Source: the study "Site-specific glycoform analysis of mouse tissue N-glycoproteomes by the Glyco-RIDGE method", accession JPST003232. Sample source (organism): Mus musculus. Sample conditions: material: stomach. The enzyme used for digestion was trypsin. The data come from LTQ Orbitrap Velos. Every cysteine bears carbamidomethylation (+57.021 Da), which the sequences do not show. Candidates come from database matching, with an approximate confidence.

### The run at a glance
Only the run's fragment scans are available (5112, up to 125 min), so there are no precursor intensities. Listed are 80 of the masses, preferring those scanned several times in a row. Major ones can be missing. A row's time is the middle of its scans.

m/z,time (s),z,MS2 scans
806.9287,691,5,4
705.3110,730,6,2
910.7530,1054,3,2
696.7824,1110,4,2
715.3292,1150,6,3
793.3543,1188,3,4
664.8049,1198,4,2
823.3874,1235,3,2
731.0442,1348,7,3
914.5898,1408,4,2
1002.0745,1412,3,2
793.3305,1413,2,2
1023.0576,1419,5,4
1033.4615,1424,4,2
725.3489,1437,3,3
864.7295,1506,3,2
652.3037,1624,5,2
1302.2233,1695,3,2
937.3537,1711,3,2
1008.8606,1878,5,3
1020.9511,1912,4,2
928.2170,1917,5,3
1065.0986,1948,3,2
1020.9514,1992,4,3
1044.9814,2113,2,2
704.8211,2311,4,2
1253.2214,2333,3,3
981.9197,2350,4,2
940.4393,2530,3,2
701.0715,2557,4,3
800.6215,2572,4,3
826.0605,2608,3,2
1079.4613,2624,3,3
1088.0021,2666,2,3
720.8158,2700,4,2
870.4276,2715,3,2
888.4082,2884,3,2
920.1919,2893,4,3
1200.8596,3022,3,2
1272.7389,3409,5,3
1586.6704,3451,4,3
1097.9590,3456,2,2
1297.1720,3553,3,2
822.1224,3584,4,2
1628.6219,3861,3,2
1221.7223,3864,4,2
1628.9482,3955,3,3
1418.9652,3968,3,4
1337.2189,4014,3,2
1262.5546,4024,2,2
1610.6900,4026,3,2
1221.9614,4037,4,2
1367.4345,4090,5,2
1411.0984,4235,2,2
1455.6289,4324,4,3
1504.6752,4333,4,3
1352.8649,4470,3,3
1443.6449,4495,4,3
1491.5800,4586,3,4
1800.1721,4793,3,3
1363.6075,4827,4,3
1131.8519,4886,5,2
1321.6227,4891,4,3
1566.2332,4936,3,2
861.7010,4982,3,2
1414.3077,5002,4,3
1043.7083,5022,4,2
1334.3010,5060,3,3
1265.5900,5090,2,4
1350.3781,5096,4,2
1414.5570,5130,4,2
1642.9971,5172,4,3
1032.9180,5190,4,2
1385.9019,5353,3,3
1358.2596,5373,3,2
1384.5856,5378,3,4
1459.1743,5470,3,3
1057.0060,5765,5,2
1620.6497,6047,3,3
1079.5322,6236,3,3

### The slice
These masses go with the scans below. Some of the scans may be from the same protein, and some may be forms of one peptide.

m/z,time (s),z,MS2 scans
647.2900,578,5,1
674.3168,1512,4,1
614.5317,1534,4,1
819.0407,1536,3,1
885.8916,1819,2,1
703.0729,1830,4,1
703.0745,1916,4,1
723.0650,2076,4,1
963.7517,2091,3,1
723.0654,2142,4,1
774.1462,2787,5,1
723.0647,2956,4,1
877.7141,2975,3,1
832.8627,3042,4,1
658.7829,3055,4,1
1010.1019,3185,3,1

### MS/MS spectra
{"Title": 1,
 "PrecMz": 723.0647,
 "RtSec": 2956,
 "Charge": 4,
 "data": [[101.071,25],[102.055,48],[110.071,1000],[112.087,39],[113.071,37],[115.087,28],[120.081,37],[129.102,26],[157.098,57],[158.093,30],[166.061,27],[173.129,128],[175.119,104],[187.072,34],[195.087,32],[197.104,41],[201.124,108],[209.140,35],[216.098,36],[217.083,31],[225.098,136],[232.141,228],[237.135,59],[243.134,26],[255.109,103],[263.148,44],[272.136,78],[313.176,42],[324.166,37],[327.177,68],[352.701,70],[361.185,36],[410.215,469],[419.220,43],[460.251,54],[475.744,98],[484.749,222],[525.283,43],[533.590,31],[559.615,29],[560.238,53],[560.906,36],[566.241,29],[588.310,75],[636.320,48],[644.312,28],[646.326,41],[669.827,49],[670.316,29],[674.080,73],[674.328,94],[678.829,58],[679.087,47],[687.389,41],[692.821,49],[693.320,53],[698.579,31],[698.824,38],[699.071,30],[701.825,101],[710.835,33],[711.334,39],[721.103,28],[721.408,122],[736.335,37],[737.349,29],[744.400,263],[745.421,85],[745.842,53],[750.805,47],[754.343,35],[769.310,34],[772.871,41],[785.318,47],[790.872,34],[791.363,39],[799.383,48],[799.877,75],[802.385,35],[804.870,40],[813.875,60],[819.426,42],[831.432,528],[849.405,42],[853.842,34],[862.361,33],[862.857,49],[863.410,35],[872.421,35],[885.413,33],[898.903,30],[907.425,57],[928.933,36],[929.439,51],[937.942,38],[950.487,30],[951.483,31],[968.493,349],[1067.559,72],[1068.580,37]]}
Assignment: DRPRQPS(+79.97)PS(+79.97)QSSDSHVHSGVQVEGR
Reliability: moderate, 65%
Other candidates: DRPRQPS(+79.97)PSQS(+79.97)SDSHVHSGVQVEGR [very weak, 15%]; DRPRQPS(+79.97)PSQSS(+79.97)DSHVHSGVQVEGR [very weak, 10%]
The site of the modification is ambiguous.
Source protein: Truncated profilaggrin/filaggrin flaky tail mutant form (Flg, C1KG51), a common contaminant
Peaks accounted for (first sequence):
101.071  imm(Q)
102.055  imm(E)
110.071  imm(H)
112.087  imm(R-17)
129.102  internal GV-28
157.098  internal GV
158.093  y1-17
175.119  y1
187.072  internal EG
197.104  internal SH-28
209.140  internal HV-28
216.098  internal QS
225.098  internal SH
232.141  y2
237.135  internal HV
255.109  b2-17
263.148  b4(2+)
272.136  b2
324.166  internal SHV
327.177  b5(2+)
361.185  y3
410.215  b7-98(2+)
460.251  y4
475.744  y9-18(2+)
484.749  y9(2+)
588.310  y5
636.320  b5-17
646.326  y12(2+)
744.400  y7
790.872  y15(2+)
819.426  b7-98
831.432  y8
862.857  b15-98(2+)
937.942  y18-98(2+)
950.487  y9-18
951.483  y9-18 M+1
968.493  y9
1067.559  y10

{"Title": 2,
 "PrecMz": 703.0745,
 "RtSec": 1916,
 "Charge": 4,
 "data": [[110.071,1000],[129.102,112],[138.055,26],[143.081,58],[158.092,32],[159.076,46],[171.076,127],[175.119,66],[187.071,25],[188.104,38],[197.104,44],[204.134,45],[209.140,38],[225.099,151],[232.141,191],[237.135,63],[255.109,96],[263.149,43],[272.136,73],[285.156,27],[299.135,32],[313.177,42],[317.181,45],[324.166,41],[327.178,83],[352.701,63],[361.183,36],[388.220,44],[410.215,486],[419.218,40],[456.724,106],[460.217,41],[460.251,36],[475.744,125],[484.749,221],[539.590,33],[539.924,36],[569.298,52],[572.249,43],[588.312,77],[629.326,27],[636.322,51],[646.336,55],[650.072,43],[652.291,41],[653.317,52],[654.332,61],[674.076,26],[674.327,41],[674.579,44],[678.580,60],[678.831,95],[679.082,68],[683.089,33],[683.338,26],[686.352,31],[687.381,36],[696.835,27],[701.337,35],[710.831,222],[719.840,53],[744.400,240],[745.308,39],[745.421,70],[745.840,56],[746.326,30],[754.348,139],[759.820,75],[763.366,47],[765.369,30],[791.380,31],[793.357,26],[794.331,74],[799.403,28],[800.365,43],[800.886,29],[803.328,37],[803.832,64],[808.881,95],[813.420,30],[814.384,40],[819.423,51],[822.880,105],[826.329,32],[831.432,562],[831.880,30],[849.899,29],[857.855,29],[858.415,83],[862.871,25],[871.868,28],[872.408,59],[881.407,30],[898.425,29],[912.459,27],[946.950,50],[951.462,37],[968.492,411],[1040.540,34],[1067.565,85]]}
Assignment: DRPRQPS(+79.97)PSQSSDSHVHSGVQVEGR
Reliability: strong, 95%
Source protein: Truncated profilaggrin/filaggrin flaky tail mutant form (Flg, C1KG51), a common contaminant
Peaks accounted for:
110.071  imm(H)
158.092  y1-17
159.076  internal EG-28
175.119  y1
187.071  internal EG
197.104  internal SH-28
209.140  internal HV-28
225.099  internal SH
232.141  y2
237.135  internal HV
255.109  b2-17
263.149  b4(2+)
272.136  b2
285.156  internal GVQ
324.166  internal SHV
327.178  b5(2+)
361.183  y3
410.215  b7-98(2+)
460.251  y4
475.744  y9-18(2+)
484.749  y9(2+)
588.312  y5
636.322  b5-17
646.336  y12(2+)
653.317  b12-98(2+)
678.580  parent-98(4+)
678.831  parent-98(4+) M+1
679.082  parent-98(4+) M+2
687.381  y6
710.831  b13-98(2+)
744.400  y7
754.348  b14-98(2+)
759.820  b13(2+)
794.331  b14-18(2+)
803.328  b14(2+)
803.832  b14(2+) M+1
813.420  y8-18
819.423  b7-98
822.880  b15-98(2+)
831.432  y8
862.871  b15-18(2+)
871.868  b15(2+)
872.408  b16-98(2+)
898.425  y17(2+)
946.950  y18(2+)
951.462  y9-17
968.492  y9
1067.565  y10

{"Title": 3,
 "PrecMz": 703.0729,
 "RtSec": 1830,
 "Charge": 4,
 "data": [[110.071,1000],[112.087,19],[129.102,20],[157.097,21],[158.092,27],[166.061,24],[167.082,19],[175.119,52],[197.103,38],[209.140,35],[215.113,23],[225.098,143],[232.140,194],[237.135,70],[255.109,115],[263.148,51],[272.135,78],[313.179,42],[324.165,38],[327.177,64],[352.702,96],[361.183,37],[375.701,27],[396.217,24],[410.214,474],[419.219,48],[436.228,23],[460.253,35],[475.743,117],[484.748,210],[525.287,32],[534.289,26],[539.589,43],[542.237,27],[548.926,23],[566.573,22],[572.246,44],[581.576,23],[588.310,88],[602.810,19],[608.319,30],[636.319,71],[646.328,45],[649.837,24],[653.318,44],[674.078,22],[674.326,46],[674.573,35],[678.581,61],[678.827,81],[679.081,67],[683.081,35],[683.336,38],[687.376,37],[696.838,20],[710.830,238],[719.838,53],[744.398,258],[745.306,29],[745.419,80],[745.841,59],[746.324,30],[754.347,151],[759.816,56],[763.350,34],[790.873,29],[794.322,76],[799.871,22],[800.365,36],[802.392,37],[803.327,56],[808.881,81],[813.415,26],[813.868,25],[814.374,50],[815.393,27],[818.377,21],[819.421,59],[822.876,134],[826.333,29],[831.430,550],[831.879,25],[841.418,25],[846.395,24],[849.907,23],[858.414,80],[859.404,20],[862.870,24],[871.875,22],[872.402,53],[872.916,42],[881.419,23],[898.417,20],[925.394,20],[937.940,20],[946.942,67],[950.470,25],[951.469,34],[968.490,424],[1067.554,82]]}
Same precursor as scan 2. Shared peaks include that scan's y7, y8, y9, y9(2+), y10, y12(2+), y17(2+) and y18(2+).
Assignment: DRPRQPS(+79.97)PSQSSDSHVHSGVQVEGR
Reliability: strong, 95%
Source protein: Truncated profilaggrin/filaggrin flaky tail mutant form (Flg, C1KG51), a common contaminant
Peaks accounted for:
110.071  imm(H)
112.087  imm(R-17)
129.102  internal GV-28
157.097  internal GV
158.092  y1-17
175.119  y1
197.103  internal SH-28
209.140  internal HV-28
215.113  y2-17
225.098  internal SH
232.140  y2
237.135  internal HV
255.109  b2-17
263.148  b4(2+)
272.135  b2
324.165  internal SHV
327.177  b5(2+)
361.183  y3
375.701  b6(2+)
410.214  b7-98(2+)
460.253  y4
475.743  y9-18(2+)
484.748  y9(2+)
525.287  b4
534.289  y10(2+)
542.237  b9-18(2+)
581.576  b15(3+)
588.310  y5
602.810  y11(2+)
636.319  b5-17
646.328  y12(2+)
653.318  b12-98(2+)
678.581  parent-98(4+)
678.827  parent-98(4+) M+1
679.081  parent-98(4+) M+2
687.376  y6
710.830  b13-98(2+)
744.398  y7
754.347  b14-98(2+)
759.816  b13(2+)
790.873  y15(2+)
794.322  b14-18(2+)
803.327  b14(2+)
813.415  y8-18
814.374  y22(3+)
819.421  b7-98
822.876  b15-98(2+)
831.430  y8
846.395  y16-17(2+)
871.875  b15(2+)
872.402  b16-98(2+)
898.417  y17(2+)
937.940  y18-18(2+)
946.942  y18(2+)
950.470  y9-18
951.469  y9-17
968.490  y9
1067.554  y10

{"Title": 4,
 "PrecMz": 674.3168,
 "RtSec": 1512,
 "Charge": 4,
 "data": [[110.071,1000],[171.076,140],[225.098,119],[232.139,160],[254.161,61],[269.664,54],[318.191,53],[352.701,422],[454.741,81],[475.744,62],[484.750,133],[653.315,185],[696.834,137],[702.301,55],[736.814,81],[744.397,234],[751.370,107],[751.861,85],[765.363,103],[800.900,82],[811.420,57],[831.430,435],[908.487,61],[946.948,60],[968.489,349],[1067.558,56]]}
Relative to scan 3, this peptide measures about 115.02 Da lighter. The peaks in common include that scan's y2, y7, y8, y9, y9(2+), y10 and y18(2+). Shifted by that mass, divided by the ion's charge: scan 3's b5(2+) to 269.664 (b4(2+) here), b6(2+) to 318.191 (b5(2+) here), b13(2+) to 702.301 (b12(2+) here).
Assignment: RPRQPS(+79.97)PSQSSDSHVHSGVQVEGR
Reliability: strong, 85%
Other candidates: another sequence or form [very weak, 15%]
Source protein: Truncated profilaggrin/filaggrin flaky tail mutant form (Flg, C1KG51), a common contaminant
Peaks accounted for:
110.071  imm(H)
225.098  internal SH
232.139  y2
254.161  b2
269.664  b4(2+)
318.191  b5(2+)
352.701  b6-98(2+)
475.744  y9-18(2+)
484.750  y9(2+)
653.315  b12-98(2+)
696.834  b13-98(2+)
702.301  b12(2+)
736.814  b13-18(2+)
744.397  y7
765.363  b14-98(2+)
831.430  y8
946.948  y18(2+)
968.489  y9
1067.558  y10

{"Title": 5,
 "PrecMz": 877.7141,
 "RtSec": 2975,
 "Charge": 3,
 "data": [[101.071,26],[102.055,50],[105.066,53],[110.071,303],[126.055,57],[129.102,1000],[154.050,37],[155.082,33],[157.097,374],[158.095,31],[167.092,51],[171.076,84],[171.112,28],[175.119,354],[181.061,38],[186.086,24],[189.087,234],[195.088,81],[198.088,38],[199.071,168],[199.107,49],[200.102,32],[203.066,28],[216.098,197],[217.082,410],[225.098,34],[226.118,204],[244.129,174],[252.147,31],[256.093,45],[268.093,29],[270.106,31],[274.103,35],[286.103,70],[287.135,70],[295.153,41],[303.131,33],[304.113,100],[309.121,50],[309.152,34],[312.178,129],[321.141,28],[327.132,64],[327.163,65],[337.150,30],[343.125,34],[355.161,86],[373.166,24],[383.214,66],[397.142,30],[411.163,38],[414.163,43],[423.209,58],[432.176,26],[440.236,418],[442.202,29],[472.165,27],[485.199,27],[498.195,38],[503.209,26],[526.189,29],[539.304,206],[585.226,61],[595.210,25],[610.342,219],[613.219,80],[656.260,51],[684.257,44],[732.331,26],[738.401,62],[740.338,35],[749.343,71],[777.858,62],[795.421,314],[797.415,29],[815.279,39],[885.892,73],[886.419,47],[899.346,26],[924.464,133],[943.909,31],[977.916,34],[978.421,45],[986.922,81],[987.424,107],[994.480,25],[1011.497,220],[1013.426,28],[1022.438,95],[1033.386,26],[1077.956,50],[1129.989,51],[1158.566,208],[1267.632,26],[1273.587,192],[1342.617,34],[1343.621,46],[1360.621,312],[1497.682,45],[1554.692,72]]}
Assignment: GVSESQASDSEGHSDFSEGQAVGAHR
Reliability: very strong, 99%
Source protein: Truncated profilaggrin/filaggrin flaky tail mutant form (Flg, C1KG51), a common contaminant
Peaks accounted for:
101.071  imm(Q)
102.055  imm(E)
110.071  imm(H)
129.102  a2
157.097  b2
167.092  internal GH-28
171.112  internal AV
175.119  y1
186.086  internal GQ
189.087  internal SE-28
195.088  internal GH
198.088  internal SQ-18
199.071  internal SE-18
200.102  internal QA
203.066  internal SD
216.098  internal SQ
217.082  internal SE
225.098  internal HS
226.118  b3-18
244.129  b3
256.093  internal ASD-18
274.103  internal ASD
286.103  internal SES-18
287.135  internal SQA
295.153  y2-17
304.113  internal SES
312.178  y2
355.161  b4-18
383.214  y3
411.163  internal SEGH
423.209  y4-17
440.236  y4
539.304  y5
610.342  y6
738.401  y7
740.338  y14-18(2+)
749.343  y14(2+)
777.858  y15(2+)
795.421  y8
885.892  y17(2+)
924.464  y9
977.916  y19-18(2+)
978.421  y19-18(2+) M+1
986.922  y19(2+)
987.424  y19(2+) M+1
1011.497  y10
1013.426  y20-18(2+)
1022.438  y20(2+)
1077.956  y21-17(2+)
1129.989  y22(2+)
1158.566  y11
1273.587  y12
1342.617  y13-18
1343.621  y13-18 M+1
1360.621  y13
1497.682  y14
1554.692  y15

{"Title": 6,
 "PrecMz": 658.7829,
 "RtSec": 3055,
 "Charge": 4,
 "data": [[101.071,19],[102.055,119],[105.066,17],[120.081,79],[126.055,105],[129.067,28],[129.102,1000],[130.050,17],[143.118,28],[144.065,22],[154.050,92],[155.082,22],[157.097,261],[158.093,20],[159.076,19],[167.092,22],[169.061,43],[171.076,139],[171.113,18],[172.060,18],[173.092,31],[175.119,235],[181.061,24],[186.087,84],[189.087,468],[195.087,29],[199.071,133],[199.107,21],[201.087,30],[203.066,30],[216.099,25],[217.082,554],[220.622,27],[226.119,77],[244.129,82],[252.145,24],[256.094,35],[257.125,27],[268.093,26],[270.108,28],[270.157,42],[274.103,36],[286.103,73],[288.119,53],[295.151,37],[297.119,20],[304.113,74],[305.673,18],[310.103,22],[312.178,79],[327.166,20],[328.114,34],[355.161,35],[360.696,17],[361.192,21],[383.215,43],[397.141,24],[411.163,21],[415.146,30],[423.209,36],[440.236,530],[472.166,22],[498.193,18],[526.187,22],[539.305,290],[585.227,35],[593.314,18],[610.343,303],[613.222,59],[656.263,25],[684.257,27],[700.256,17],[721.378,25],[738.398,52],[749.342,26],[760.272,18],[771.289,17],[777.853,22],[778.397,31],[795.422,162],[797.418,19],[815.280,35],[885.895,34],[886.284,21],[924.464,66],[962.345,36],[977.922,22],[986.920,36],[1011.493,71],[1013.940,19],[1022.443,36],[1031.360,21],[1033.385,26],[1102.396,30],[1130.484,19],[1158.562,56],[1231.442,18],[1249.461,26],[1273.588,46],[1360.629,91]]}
Relative to scan 5, the neutral mass is about 0.98 Da heavier. The peaks in common include that scan's y11, y12, y13, y14(2+), y15(2+), y17(2+), y19(2+) and y20(2+). Moved by the same mass, divided by the ion's charge: scan 5's y22(2+) to 1130.484.
Assignment: GVSESQ(+0.98)ASDSEGHSDFSEGQAVGAHR
Reliability: strong, 90%
Source protein: Truncated profilaggrin/filaggrin flaky tail mutant form (Flg, C1KG51), a common contaminant
Peaks accounted for:
101.071  imm(Q)
102.055  imm(E)
120.081  imm(F)
129.067  internal GA
129.102  a2
143.118  internal AV-28
157.097  b2
158.093  y1-17
159.076  internal AS
167.092  internal GH-28
171.113  internal AV
173.092  internal Q(+0.98)A-28
175.119  y1
186.087  internal GQ
189.087  internal SE-28
195.087  internal GH
199.071  internal SE-18
201.087  internal Q(+0.98)A
203.066  internal SD
217.082  internal SE
220.622  y4(2+)
226.119  b3-18
244.129  b3
256.094  internal ASD-18
257.125  internal GQA
270.108  internal SQ(+0.98)A-18
270.157  y5(2+)
274.103  internal ASD
286.103  internal SES-18
288.119  internal SQ(+0.98)A
295.151  y2-17
304.113  internal SES
305.673  y6(2+)
312.178  y2
355.161  b4-18
361.192  y7-17(2+)
383.215  y3
411.163  internal SEGH
423.209  y4-17
440.236  y4
539.305  y5
593.314  y6-17
610.343  y6
721.378  y7-17
738.398  y7
749.342  y14(2+)
777.853  y15(2+)
778.397  y8-17
795.422  y8
885.895  y17(2+)
924.464  y9
977.922  y19-18(2+)
986.920  y19(2+)
1011.493  y10
1013.940  y20-17(2+)
1022.443  y20(2+)
1130.484  y22(2+)
1158.562  y11
1273.588  y12
1360.629  y13

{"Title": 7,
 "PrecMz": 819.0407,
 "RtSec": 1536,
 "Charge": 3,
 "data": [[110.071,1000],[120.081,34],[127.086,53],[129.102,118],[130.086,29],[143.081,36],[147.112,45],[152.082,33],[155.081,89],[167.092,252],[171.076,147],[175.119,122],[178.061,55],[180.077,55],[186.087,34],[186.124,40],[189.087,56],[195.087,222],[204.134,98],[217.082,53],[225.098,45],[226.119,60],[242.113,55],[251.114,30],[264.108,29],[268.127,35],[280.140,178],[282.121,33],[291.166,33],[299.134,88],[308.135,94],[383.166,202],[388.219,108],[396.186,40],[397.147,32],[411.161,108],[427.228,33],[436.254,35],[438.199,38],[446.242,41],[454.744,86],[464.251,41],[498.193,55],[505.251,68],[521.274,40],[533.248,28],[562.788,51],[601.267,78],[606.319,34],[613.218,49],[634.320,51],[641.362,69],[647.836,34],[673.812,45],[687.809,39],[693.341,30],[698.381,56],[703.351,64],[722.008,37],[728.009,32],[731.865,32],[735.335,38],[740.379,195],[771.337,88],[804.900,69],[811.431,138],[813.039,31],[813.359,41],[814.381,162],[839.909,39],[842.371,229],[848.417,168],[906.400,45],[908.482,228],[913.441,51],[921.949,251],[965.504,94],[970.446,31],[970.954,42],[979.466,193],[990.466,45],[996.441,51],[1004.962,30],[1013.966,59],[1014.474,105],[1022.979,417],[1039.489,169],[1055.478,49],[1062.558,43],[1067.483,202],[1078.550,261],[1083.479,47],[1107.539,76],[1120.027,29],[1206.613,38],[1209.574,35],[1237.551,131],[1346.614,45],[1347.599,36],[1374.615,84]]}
Assignment: SEGHSDFSEGQAVGAHRQSGAGQR
Reliability: strong, 90%
Source protein: Truncated profilaggrin/filaggrin flaky tail mutant form (Flg, C1KG51), a common contaminant
Peaks accounted for:
110.071  imm(H)
120.081  imm(F)
175.119  y1
186.087  internal GAG
189.087  a2
217.082  b2
264.108  internal GHS-18
282.121  internal GHS
383.166  a4
397.147  internal GHSD
411.161  b4
498.193  b5
562.788  y11(2+)
613.218  b6
647.836  y13(2+)
703.351  y7
728.009  y21(3+)
731.865  y15-17(2+)
740.379  y15(2+)
804.900  y16(2+)
813.039  parent-18(3+)
813.359  parent-17(3+)
839.909  y17-17(2+)
848.417  y17(2+)
913.441  y18-17(2+)
921.949  y18(2+)
970.954  y19-17(2+)
979.466  y19(2+)
1013.966  y20-18(2+)
1014.474  y20-17(2+)
1022.979  y20(2+)
1107.539  y11-17
1120.027  y22(2+)
1206.613  y12-17

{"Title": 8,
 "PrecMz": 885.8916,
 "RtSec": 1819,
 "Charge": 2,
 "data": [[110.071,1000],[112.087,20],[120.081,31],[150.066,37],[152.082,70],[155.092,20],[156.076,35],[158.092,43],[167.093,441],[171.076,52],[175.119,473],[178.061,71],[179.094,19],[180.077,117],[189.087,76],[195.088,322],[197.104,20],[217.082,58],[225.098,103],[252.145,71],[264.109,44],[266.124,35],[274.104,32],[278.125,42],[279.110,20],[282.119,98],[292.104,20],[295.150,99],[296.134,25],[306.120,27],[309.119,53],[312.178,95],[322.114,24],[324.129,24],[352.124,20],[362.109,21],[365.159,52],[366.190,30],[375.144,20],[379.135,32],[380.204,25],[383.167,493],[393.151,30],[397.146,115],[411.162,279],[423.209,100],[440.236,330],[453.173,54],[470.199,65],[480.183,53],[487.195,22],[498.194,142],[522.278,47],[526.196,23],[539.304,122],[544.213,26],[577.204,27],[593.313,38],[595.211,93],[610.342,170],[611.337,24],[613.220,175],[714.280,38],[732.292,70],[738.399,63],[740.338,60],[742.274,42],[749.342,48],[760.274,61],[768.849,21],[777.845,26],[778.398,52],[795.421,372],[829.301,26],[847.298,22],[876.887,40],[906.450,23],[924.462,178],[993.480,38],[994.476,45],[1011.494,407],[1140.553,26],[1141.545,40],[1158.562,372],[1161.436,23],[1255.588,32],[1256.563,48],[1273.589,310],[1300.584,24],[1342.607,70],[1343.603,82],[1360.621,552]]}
Against scan 7, the neutral mass is about 684.33 Da lighter. The peaks in common include that scan's b2, b4, b5, b6 and y1.
Assignment: SEGHSDFSEGQAVGAHR
Reliability: very strong, 99%
Source protein: Truncated profilaggrin/filaggrin flaky tail mutant form (Flg, C1KG51), a common contaminant
Peaks accounted for:
110.071  imm(H)
112.087  imm(R-17)
120.081  imm(F)
158.092  y1-17
167.093  internal GH-28
175.119  y1
189.087  a2
195.088  internal GH
197.104  internal HS-28
217.082  b2
225.098  internal HS
264.109  internal GHS-18
266.124  internal GAH
274.104  b3
282.119  internal GHS
295.150  y2-17
306.120  internal EGH-18
312.178  y2
324.129  internal EGH
366.190  y3-17
383.167  a4
393.151  b4-18
397.146  internal GHSD
411.162  b4
423.209  y4-17
440.236  y4
470.199  a5
480.183  b5-18
487.195  internal HSDF
498.194  b5
522.278  y5-17
539.304  y5
593.313  y6-17
595.211  b6-18
610.342  y6
613.220  b6
738.399  y7
740.338  y14-18(2+)
742.274  b7-18
749.342  y14(2+)
768.849  y15-18(2+)
778.398  y8-17
795.421  y8
876.887  parent-18(2+)
906.450  y9-18
924.462  y9
993.480  y10-18
994.476  y10-17
1011.494  y10
1140.553  y11-18
1141.545  y11-17
1158.562  y11
1161.436  b11
1255.588  y12-18
1256.563  y12-17
1273.589  y12
1342.607  y13-18
1343.603  y13-17
1360.621  y13

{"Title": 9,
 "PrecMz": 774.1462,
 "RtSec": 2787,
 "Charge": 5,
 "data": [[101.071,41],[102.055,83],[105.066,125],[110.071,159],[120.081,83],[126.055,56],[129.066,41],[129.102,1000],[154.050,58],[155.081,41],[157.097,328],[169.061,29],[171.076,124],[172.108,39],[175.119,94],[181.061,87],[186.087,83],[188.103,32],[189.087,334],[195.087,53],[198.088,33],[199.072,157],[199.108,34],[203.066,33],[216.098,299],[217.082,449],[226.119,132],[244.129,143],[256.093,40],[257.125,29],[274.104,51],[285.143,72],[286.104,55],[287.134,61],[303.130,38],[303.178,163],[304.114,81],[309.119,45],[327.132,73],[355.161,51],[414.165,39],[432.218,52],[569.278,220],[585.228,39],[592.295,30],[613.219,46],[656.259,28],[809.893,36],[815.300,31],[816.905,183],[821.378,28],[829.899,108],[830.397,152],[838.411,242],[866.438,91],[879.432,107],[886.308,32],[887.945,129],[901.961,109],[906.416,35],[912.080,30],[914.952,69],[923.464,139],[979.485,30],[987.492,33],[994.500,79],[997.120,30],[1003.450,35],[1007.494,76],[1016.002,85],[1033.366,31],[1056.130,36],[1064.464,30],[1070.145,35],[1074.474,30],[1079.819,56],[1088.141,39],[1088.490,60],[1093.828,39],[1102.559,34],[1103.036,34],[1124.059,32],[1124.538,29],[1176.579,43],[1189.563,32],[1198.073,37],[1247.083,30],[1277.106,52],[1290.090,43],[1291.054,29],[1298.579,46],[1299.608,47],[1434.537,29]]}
Assignment: GVSESQASDSEGHSDFSEGQAVGAHRQSGAGQ(+0.98)RHEQR
Reliability: weak, 40%
Other candidates: GVSESQASDSEGHSDFSEGQAVGAHRQ(+0.98)SGAGQRHEQR [very weak, 35%]; GVSESQASDSEGHSDFSEGQAVGAHRQSGAGQR(+0.98)HEQR [very weak, 10%]; another sequence or form [very weak, 15%]
The site of the modification is ambiguous.
Source protein: Truncated profilaggrin/filaggrin flaky tail mutant form (Flg, C1KG51), a common contaminant
Peaks accounted for (first sequence):
101.071  imm(Q)
102.055  imm(E)
110.071  imm(H)
120.081  imm(F)
129.066  internal GA
129.102  a2
157.097  b2
175.119  y1
186.087  internal GQ
188.103  internal SQ-28
189.087  internal SE-28
195.087  internal GH
198.088  internal SQ-18
199.072  internal SE-18
203.066  internal SD
216.098  internal SQ
217.082  internal SE
226.119  b3-18
244.129  b3
256.093  internal ASD-18
257.125  internal GQA
274.104  internal ASD
285.143  y4(2+)
286.104  internal SES-18
287.134  internal SQA
303.178  y2
304.114  internal SES
355.161  b4-18
432.218  y3
569.278  y4
592.295  y16(3+)
809.893  y14(2+)
829.899  y15-17(2+)
830.397  y15-17(2+) M+1
838.411  y15(2+)
879.432  y16-17(2+)
887.945  y16(2+)
914.952  y17-17(2+)
923.464  y17(2+)
987.492  y18(2+)
1007.494  y19-17(2+)
1016.002  y19(2+)
1070.145  y30(3+)
1093.828  y31(3+)
1290.090  y24-17(2+)

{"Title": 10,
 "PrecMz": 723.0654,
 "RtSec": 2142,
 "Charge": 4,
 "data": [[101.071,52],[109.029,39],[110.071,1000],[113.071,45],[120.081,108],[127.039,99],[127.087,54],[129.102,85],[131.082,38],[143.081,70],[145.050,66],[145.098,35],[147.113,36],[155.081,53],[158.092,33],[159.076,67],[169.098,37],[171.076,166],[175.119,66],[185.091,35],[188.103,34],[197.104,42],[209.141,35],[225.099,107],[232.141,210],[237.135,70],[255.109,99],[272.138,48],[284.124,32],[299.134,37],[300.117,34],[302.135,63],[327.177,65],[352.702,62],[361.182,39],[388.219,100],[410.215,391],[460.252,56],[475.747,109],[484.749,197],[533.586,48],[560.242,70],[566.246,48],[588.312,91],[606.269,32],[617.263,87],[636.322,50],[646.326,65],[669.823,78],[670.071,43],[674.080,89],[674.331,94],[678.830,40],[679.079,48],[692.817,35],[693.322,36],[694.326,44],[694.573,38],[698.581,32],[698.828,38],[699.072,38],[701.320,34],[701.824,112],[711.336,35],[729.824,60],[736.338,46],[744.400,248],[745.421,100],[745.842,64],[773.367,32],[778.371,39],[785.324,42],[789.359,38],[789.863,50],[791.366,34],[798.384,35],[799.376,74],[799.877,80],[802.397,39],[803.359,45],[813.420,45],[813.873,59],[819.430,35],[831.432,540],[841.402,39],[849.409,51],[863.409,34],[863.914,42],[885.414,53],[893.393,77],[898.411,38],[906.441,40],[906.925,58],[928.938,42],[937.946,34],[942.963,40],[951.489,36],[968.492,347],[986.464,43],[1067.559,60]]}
Against scan 2, the neutral mass is about 79.96 Da heavier. Recurring here: that scan's y4, y5, y7, y8, y9, y9(2+), y10 and y12(2+).
Assignment: DRPRQPS(+79.97)PS(+79.97)QSSDSHVHSGVQVEGR
Reliability: weak, 60%
Other candidates: DRPRQPS(+79.97)PSQS(+79.97)SDSHVHSGVQVEGR [very weak, 20%]; DRPRQPS(+79.97)PSQSS(+79.97)DSHVHSGVQVEGR [very weak, 15%]
The site of the modification is ambiguous.
Source protein: Truncated profilaggrin/filaggrin flaky tail mutant form (Flg, C1KG51), a common contaminant
Peaks accounted for (first sequence):
101.071  imm(Q)
110.071  imm(H)
158.092  y1-17
175.119  y1
197.104  internal SH-28
209.141  internal HV-28
225.099  internal SH
232.141  y2
237.135  internal HV
255.109  b2-17
272.138  b2
327.177  b5(2+)
361.182  y3
410.215  b7-98(2+)
460.252  y4
475.747  y9-18(2+)
484.749  y9(2+)
588.312  y5
606.269  b10-98(2+)
636.322  b5-17
646.326  y12(2+)
744.400  y7
813.420  y8-18
819.430  b7-98
831.432  y8
937.946  y18-98(2+)
968.492  y9
1067.559  y10

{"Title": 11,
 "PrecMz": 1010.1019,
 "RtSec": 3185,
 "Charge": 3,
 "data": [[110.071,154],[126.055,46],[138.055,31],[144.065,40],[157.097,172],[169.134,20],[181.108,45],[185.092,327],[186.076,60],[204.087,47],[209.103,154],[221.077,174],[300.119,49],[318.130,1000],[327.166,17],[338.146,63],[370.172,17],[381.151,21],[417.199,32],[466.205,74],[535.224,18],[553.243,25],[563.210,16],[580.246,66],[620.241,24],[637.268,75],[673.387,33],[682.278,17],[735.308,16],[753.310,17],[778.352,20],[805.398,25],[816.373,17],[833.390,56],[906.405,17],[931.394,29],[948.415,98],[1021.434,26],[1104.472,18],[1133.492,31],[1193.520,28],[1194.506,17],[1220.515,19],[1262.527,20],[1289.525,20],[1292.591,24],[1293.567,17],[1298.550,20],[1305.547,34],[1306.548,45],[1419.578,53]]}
Assignment: HAEQNGPVDGQGDNPGSQAAEHGADTAVPSD
Reliability: strong, 90%
Source protein: Heat shock 70 kDa protein 4 (Hspa4, Q61316)
Peaks accounted for:
110.071  imm(H)
157.097  internal PS-28
181.108  a2
185.092  internal PS
209.103  b2
221.077  y2
300.119  y3-18
318.130  y3
338.146  b3
370.172  internal PGSQ
381.151  internal HGAD
417.199  y4
466.205  b4
580.246  b5
620.241  b6-17
637.268  b6
805.398  a8
833.390  b8
931.394  b9-17
948.415  b9
1021.434  b21-18(2+)
1133.492  b11
1220.515  b25(2+)
1262.527  b26-17(2+)
1305.547  b13
1306.548  b27(2+)
1419.578  b14

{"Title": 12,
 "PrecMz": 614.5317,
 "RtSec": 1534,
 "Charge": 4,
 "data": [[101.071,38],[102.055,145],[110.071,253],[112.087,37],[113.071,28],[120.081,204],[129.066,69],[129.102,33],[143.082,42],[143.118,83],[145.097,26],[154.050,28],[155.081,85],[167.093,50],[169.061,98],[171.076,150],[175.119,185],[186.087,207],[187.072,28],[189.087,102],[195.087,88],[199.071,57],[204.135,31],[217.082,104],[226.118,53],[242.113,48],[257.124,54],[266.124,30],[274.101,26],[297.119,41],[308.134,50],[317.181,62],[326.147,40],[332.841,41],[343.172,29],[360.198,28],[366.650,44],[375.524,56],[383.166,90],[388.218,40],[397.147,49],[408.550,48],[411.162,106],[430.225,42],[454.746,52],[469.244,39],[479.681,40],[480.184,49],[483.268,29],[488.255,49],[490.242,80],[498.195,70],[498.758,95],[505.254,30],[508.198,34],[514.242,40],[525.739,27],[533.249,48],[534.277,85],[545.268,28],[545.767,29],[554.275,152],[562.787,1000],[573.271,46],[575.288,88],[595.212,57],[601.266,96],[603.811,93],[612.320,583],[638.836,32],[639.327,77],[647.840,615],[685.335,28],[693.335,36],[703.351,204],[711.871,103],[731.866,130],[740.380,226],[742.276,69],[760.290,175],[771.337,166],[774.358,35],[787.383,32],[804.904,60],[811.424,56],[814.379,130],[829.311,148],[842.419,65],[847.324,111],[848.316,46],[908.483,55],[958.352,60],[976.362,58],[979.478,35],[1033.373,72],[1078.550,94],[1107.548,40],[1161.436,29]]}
Same neutral mass as scan 7, in a different charge state and at about the same time. The peaks in common include scan 7's b4, b5, y1, y7, y11(2+), y13(2+), y15(2+) and y16(2+).
Assignment: SEGHSDFSEGQAVGAHRQSGAGQR
Reliability: very strong, 99%
Source protein: Truncated profilaggrin/filaggrin flaky tail mutant form (Flg, C1KG51), a common contaminant
Peaks accounted for:
101.071  imm(Q)
102.055  imm(E)
110.071  imm(H)
112.087  imm(R-17)
120.081  imm(F)
129.066  internal GA
167.093  internal GH-28
169.061  internal EG-18
175.119  y1
186.087  internal GQ
187.072  internal EG
189.087  a2
195.087  internal GH
199.071  b2-18
217.082  b2
257.124  internal GQA
266.124  internal GAH
274.101  b3
332.841  y9(3+)
343.172  y3-17
360.198  y3
375.524  y11(3+)
383.166  a4
397.147  internal GHSD
408.550  y12(3+)
411.162  b4
430.225  y8(2+)
479.681  b9-18(2+)
480.184  b5-18
488.255  y5
490.242  y9-17(2+)
498.195  b5
498.758  y9(2+)
534.277  y10(2+)
554.275  y11-17(2+)
562.787  y11(2+)
575.288  y6
595.212  b6-18
603.811  y12-17(2+)
612.320  y12(2+)
638.836  y13-18(2+)
639.327  y13-17(2+)
647.840  y13(2+)
685.335  y7-18
703.351  y7
711.871  y14(2+)
731.866  y15-17(2+)
740.380  y15(2+)
742.276  b7-18
760.290  b7
804.904  y16(2+)
829.311  b8-18
842.419  y8-17
847.324  b8
958.352  b9-18
976.362  b9
1107.548  y11-17
1161.436  b11

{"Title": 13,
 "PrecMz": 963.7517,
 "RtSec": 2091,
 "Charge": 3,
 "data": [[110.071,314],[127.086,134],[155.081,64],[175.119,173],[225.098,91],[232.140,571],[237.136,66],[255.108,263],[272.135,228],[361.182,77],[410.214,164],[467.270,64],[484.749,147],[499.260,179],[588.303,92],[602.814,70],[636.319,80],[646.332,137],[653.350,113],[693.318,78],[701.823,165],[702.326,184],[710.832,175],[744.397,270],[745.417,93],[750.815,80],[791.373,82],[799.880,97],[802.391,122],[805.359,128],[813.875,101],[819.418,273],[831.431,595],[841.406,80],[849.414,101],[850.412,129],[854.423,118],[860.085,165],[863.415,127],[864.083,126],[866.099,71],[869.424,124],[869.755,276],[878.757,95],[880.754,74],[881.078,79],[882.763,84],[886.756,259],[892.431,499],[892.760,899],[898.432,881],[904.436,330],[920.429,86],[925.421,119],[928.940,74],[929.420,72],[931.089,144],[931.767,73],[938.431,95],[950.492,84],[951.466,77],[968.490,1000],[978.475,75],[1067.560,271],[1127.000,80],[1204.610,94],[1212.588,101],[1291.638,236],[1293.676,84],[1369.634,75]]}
Assignment: DRPRQPS(+79.97)PSQS(+79.97)SDSHVHSGVQVEGR
Reliability: very weak, 35%
Other candidates: DRPRQPS(+79.97)PSQSS(+79.97)DSHVHSGVQVEGR [very weak, 30%]; DRPRQPS(+79.97)PS(+79.97)QSSDSHVHSGVQVEGR [very weak, 25%]
The site of the modification is ambiguous.
Source protein: Truncated profilaggrin/filaggrin flaky tail mutant form (Flg, C1KG51), a common contaminant
Peaks accounted for (first sequence):
110.071  imm(H)
175.119  y1
225.098  internal SH
232.140  y2
237.136  internal HV
255.108  b2-17
272.135  b2
361.182  y3
410.214  b7-98(2+)
484.749  y9(2+)
588.303  y5
602.814  y11(2+)
636.319  b5-17
646.332  y12(2+)
653.350  b5
744.397  y7
750.815  b13-98(2+)
819.418  b7-98
831.431  y8
931.089  parent-98(3+)
951.466  y9-17
968.490  y9
1067.560  y10
1204.610  y11
1291.638  y12

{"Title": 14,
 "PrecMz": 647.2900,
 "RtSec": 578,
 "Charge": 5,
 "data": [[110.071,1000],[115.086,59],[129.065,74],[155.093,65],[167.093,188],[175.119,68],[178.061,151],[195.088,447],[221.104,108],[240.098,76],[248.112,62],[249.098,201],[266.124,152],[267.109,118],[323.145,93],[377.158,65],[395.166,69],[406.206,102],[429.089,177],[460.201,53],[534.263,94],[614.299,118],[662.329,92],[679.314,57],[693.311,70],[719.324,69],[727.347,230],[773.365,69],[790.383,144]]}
Assignment: GHQHQHQHQ(+0.98)HEHEQPESGHRQQQSSGR
Reliability: very weak, 20%
Other candidates: GHQHQHQ(+0.98)HQHEHEQPESGHRQQQSSGR [very weak, 20%]; GHQHQHQHQHEHEQ(+0.98)PESGHRQQQSSGR [very weak, 20%]; GHQHQ(+0.98)HQHQHEHEQPESGHRQQQSSGR [very weak, 20%]; another sequence or form [very weak, 20%]
Source protein: Truncated profilaggrin/filaggrin flaky tail mutant form (Flg, C1KG51), a common contaminant, if the peptide is right
Peaks accounted for (first sequence):
110.071  imm(H)
167.093  a2
175.119  y1
195.088  b2
266.124  internal HQ
267.109  internal HQ(+0.98)
323.145  b3
395.166  internal QHQ(+0.98)
406.206  y4
460.201  b4
534.263  y5
614.299  y11(2+)
662.329  y6
727.347  y13(2+)
773.365  y7-17
790.383  y7

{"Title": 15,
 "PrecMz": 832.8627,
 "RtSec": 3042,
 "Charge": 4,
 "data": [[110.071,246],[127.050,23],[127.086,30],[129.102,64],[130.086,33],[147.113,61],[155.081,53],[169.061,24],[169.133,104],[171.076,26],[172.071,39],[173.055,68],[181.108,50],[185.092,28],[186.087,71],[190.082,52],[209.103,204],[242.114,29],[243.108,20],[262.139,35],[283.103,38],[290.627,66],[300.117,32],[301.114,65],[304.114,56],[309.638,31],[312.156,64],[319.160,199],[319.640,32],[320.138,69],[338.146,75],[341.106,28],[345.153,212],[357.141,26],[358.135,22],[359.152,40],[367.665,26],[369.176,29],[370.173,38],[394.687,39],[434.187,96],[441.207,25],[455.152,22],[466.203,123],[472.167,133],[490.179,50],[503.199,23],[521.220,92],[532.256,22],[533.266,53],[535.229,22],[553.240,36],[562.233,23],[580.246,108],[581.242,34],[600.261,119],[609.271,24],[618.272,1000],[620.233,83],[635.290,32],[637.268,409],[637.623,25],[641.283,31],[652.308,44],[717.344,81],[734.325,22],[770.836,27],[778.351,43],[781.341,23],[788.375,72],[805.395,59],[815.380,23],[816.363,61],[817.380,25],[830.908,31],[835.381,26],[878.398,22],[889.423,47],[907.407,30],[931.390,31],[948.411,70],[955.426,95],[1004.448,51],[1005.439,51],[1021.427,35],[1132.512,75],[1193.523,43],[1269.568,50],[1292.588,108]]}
Against scan 11, this peptide measures about 300.14 Da heavier. The peaks in common include that scan's b2, b3, b4, b5, b6 and b9. Shifted by that mass: that scan's y2 to 521.220 (y5 here), y3 to 618.272 (y6 here), y4 to 717.344 (y7 here).
Assignment: HAEQNGPVDGQGDNPGSQAAEHGADTAVPSDGDK
Reliability: very strong, 99%
Source protein: Heat shock 70 kDa protein 4 (Hspa4, Q61316)
Peaks accounted for:
110.071  imm(H)
127.086  internal GP-28
129.102  y1-18
130.086  y1-17
147.113  y1
155.081  internal GP
172.071  internal NG
173.055  internal DG
181.108  a2
185.092  internal PS
186.087  internal GQ
209.103  b2
242.114  internal PGS
243.108  internal QN
262.139  y2
290.627  b5(2+)
300.117  internal PSD
301.114  internal DGQ
309.638  y6(2+)
312.156  internal PVD
319.160  y3
320.138  b3-18
338.146  b3
357.141  internal PSDG
358.135  internal DGQG
359.152  b7-17(2+)
367.665  b7(2+)
369.176  internal GPVD
370.173  internal PGSQ
394.687  y8(2+)
434.187  y4
441.207  internal PGSQA
466.203  b4
472.167  internal PSDGD
521.220  y5
562.233  b5-18
580.246  b5
600.261  y6-18
609.271  a6
618.272  y6
620.233  b6-17
635.290  y13(2+)
637.268  b6
717.344  y7
734.325  b7
770.836  y16(2+)
788.375  y8
815.380  b8-18
816.363  b8-17
878.398  y18(2+)
889.423  y9
931.390  b9-17
948.411  b9
955.426  y20(2+)
1004.448  y10
1005.439  b10
1021.427  b21-18(2+)
1132.512  y12
1269.568  y13

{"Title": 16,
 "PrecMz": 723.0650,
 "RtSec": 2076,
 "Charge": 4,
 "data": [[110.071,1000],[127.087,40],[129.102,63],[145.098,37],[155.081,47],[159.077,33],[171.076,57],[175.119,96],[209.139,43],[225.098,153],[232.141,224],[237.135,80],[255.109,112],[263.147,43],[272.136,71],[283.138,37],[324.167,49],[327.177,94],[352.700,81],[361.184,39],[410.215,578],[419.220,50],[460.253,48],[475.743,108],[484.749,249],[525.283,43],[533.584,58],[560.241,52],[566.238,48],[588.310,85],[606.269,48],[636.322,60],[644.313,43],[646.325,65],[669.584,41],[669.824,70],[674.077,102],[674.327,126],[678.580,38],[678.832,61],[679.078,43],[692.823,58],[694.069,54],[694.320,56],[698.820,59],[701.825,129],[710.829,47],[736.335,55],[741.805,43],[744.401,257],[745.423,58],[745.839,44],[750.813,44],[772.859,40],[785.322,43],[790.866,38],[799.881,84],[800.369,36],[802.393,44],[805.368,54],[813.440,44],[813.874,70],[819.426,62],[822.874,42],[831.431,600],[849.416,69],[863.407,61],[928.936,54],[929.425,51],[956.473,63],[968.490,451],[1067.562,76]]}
Against scan 2, this peptide measures about 79.96 Da heavier. Recurring here: that scan's y4, y5, y7, y8, y9, y9(2+), y10 and y12(2+).
Assignment: DRPRQPS(+79.97)PS(+79.97)QSSDSHVHSGVQVEGR
Reliability: moderate, 75%
Other candidates: DRPRQPS(+79.97)PSQS(+79.97)SDSHVHSGVQVEGR [very weak, 10%]; DRPRQPS(+79.97)PSQSS(+79.97)DSHVHSGVQVEGR [very weak, 5%]
The site of the modification is ambiguous.
Source protein: Truncated profilaggrin/filaggrin flaky tail mutant form (Flg, C1KG51), a common contaminant
Peaks accounted for (first sequence):
110.071  imm(H)
175.119  y1
209.139  internal HV-28
225.098  internal SH
232.141  y2
237.135  internal HV
255.109  b2-17
263.147  b4(2+)
272.136  b2
324.167  internal SHV
327.177  b5(2+)
361.184  y3
410.215  b7-98(2+)
460.253  y4
475.743  y9-18(2+)
484.749  y9(2+)
525.283  b4
588.310  y5
606.269  b10-98(2+)
636.322  b5-17
646.325  y12(2+)
744.401  y7
750.813  b13-98(2+)
790.866  y15(2+)
819.426  b7-98
831.431  y8
968.490  y9
1067.562  y10

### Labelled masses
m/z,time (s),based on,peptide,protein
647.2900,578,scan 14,GHQHQHQHQ(+0.98)HEHEQPESGHRQQQSSGR (only a guess),"Flg, a contaminant, if the peptide is right"
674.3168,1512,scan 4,RPRQPS(+79.97)PSQSSDSHVHSGVQVEGR,"Flg, a contaminant"
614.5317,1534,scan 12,SEGHSDFSEGQAVGAHRQSGAGQR,"Flg, a contaminant"
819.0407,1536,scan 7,SEGHSDFSEGQAVGAHRQSGAGQR,"Flg, a contaminant"
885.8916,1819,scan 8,SEGHSDFSEGQAVGAHR,"Flg, a contaminant"
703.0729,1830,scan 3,DRPRQPS(+79.97)PSQSSDSHVHSGVQVEGR,"Flg, a contaminant"
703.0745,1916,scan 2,DRPRQPS(+79.97)PSQSSDSHVHSGVQVEGR,"Flg, a contaminant"
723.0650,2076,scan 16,DRPRQPS(+79.97)PS(+79.97)QSSDSHVHSGVQVEGR (site uncertain),"Flg, a contaminant"
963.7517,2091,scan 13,DRPRQPS(+79.97)PSQS(+79.97)SDSHVHSGVQVEGR (site uncertain),"Flg, a contaminant"
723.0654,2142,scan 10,DRPRQPS(+79.97)PS(+79.97)QSSDSHVHSGVQVEGR (site uncertain),"Flg, a contaminant"
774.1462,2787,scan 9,GVSESQASDSEGHSDFSEGQAVGAHRQSGAGQ(+0.98)RHEQR (site uncertain),"Flg, a contaminant"
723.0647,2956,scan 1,DRPRQPS(+79.97)PS(+79.97)QSSDSHVHSGVQVEGR (site uncertain),"Flg, a contaminant"
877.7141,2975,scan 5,GVSESQASDSEGHSDFSEGQAVGAHR,"Flg, a contaminant"
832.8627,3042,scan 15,HAEQNGPVDGQGDNPGSQAAEHGADTAVPSDGDK,Hspa4
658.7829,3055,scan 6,GVSESQ(+0.98)ASDSEGHSDFSEGQAVGAHR,"Flg, a contaminant"
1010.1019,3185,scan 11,HAEQNGPVDGQGDNPGSQAAEHGADTAVPSD,Hspa4

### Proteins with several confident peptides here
- Scans 1, 2, 3, 4, 5, 6, 7, 8, 9, 10, 12, 13 and 16: 6 peptides of Truncated profilaggrin/filaggrin flaky tail mutant form (Flg, C1KG51), a common contaminant. These scans cover residues 409-445 and 817-841 of its 1920 residues. Scan 14 may belong here too.
- Scans 11 and 15: 2 peptides of Heat shock 70 kDa protein 4 (Hspa4, Q61316). These scans cover residues 800-833 of its 841 residues.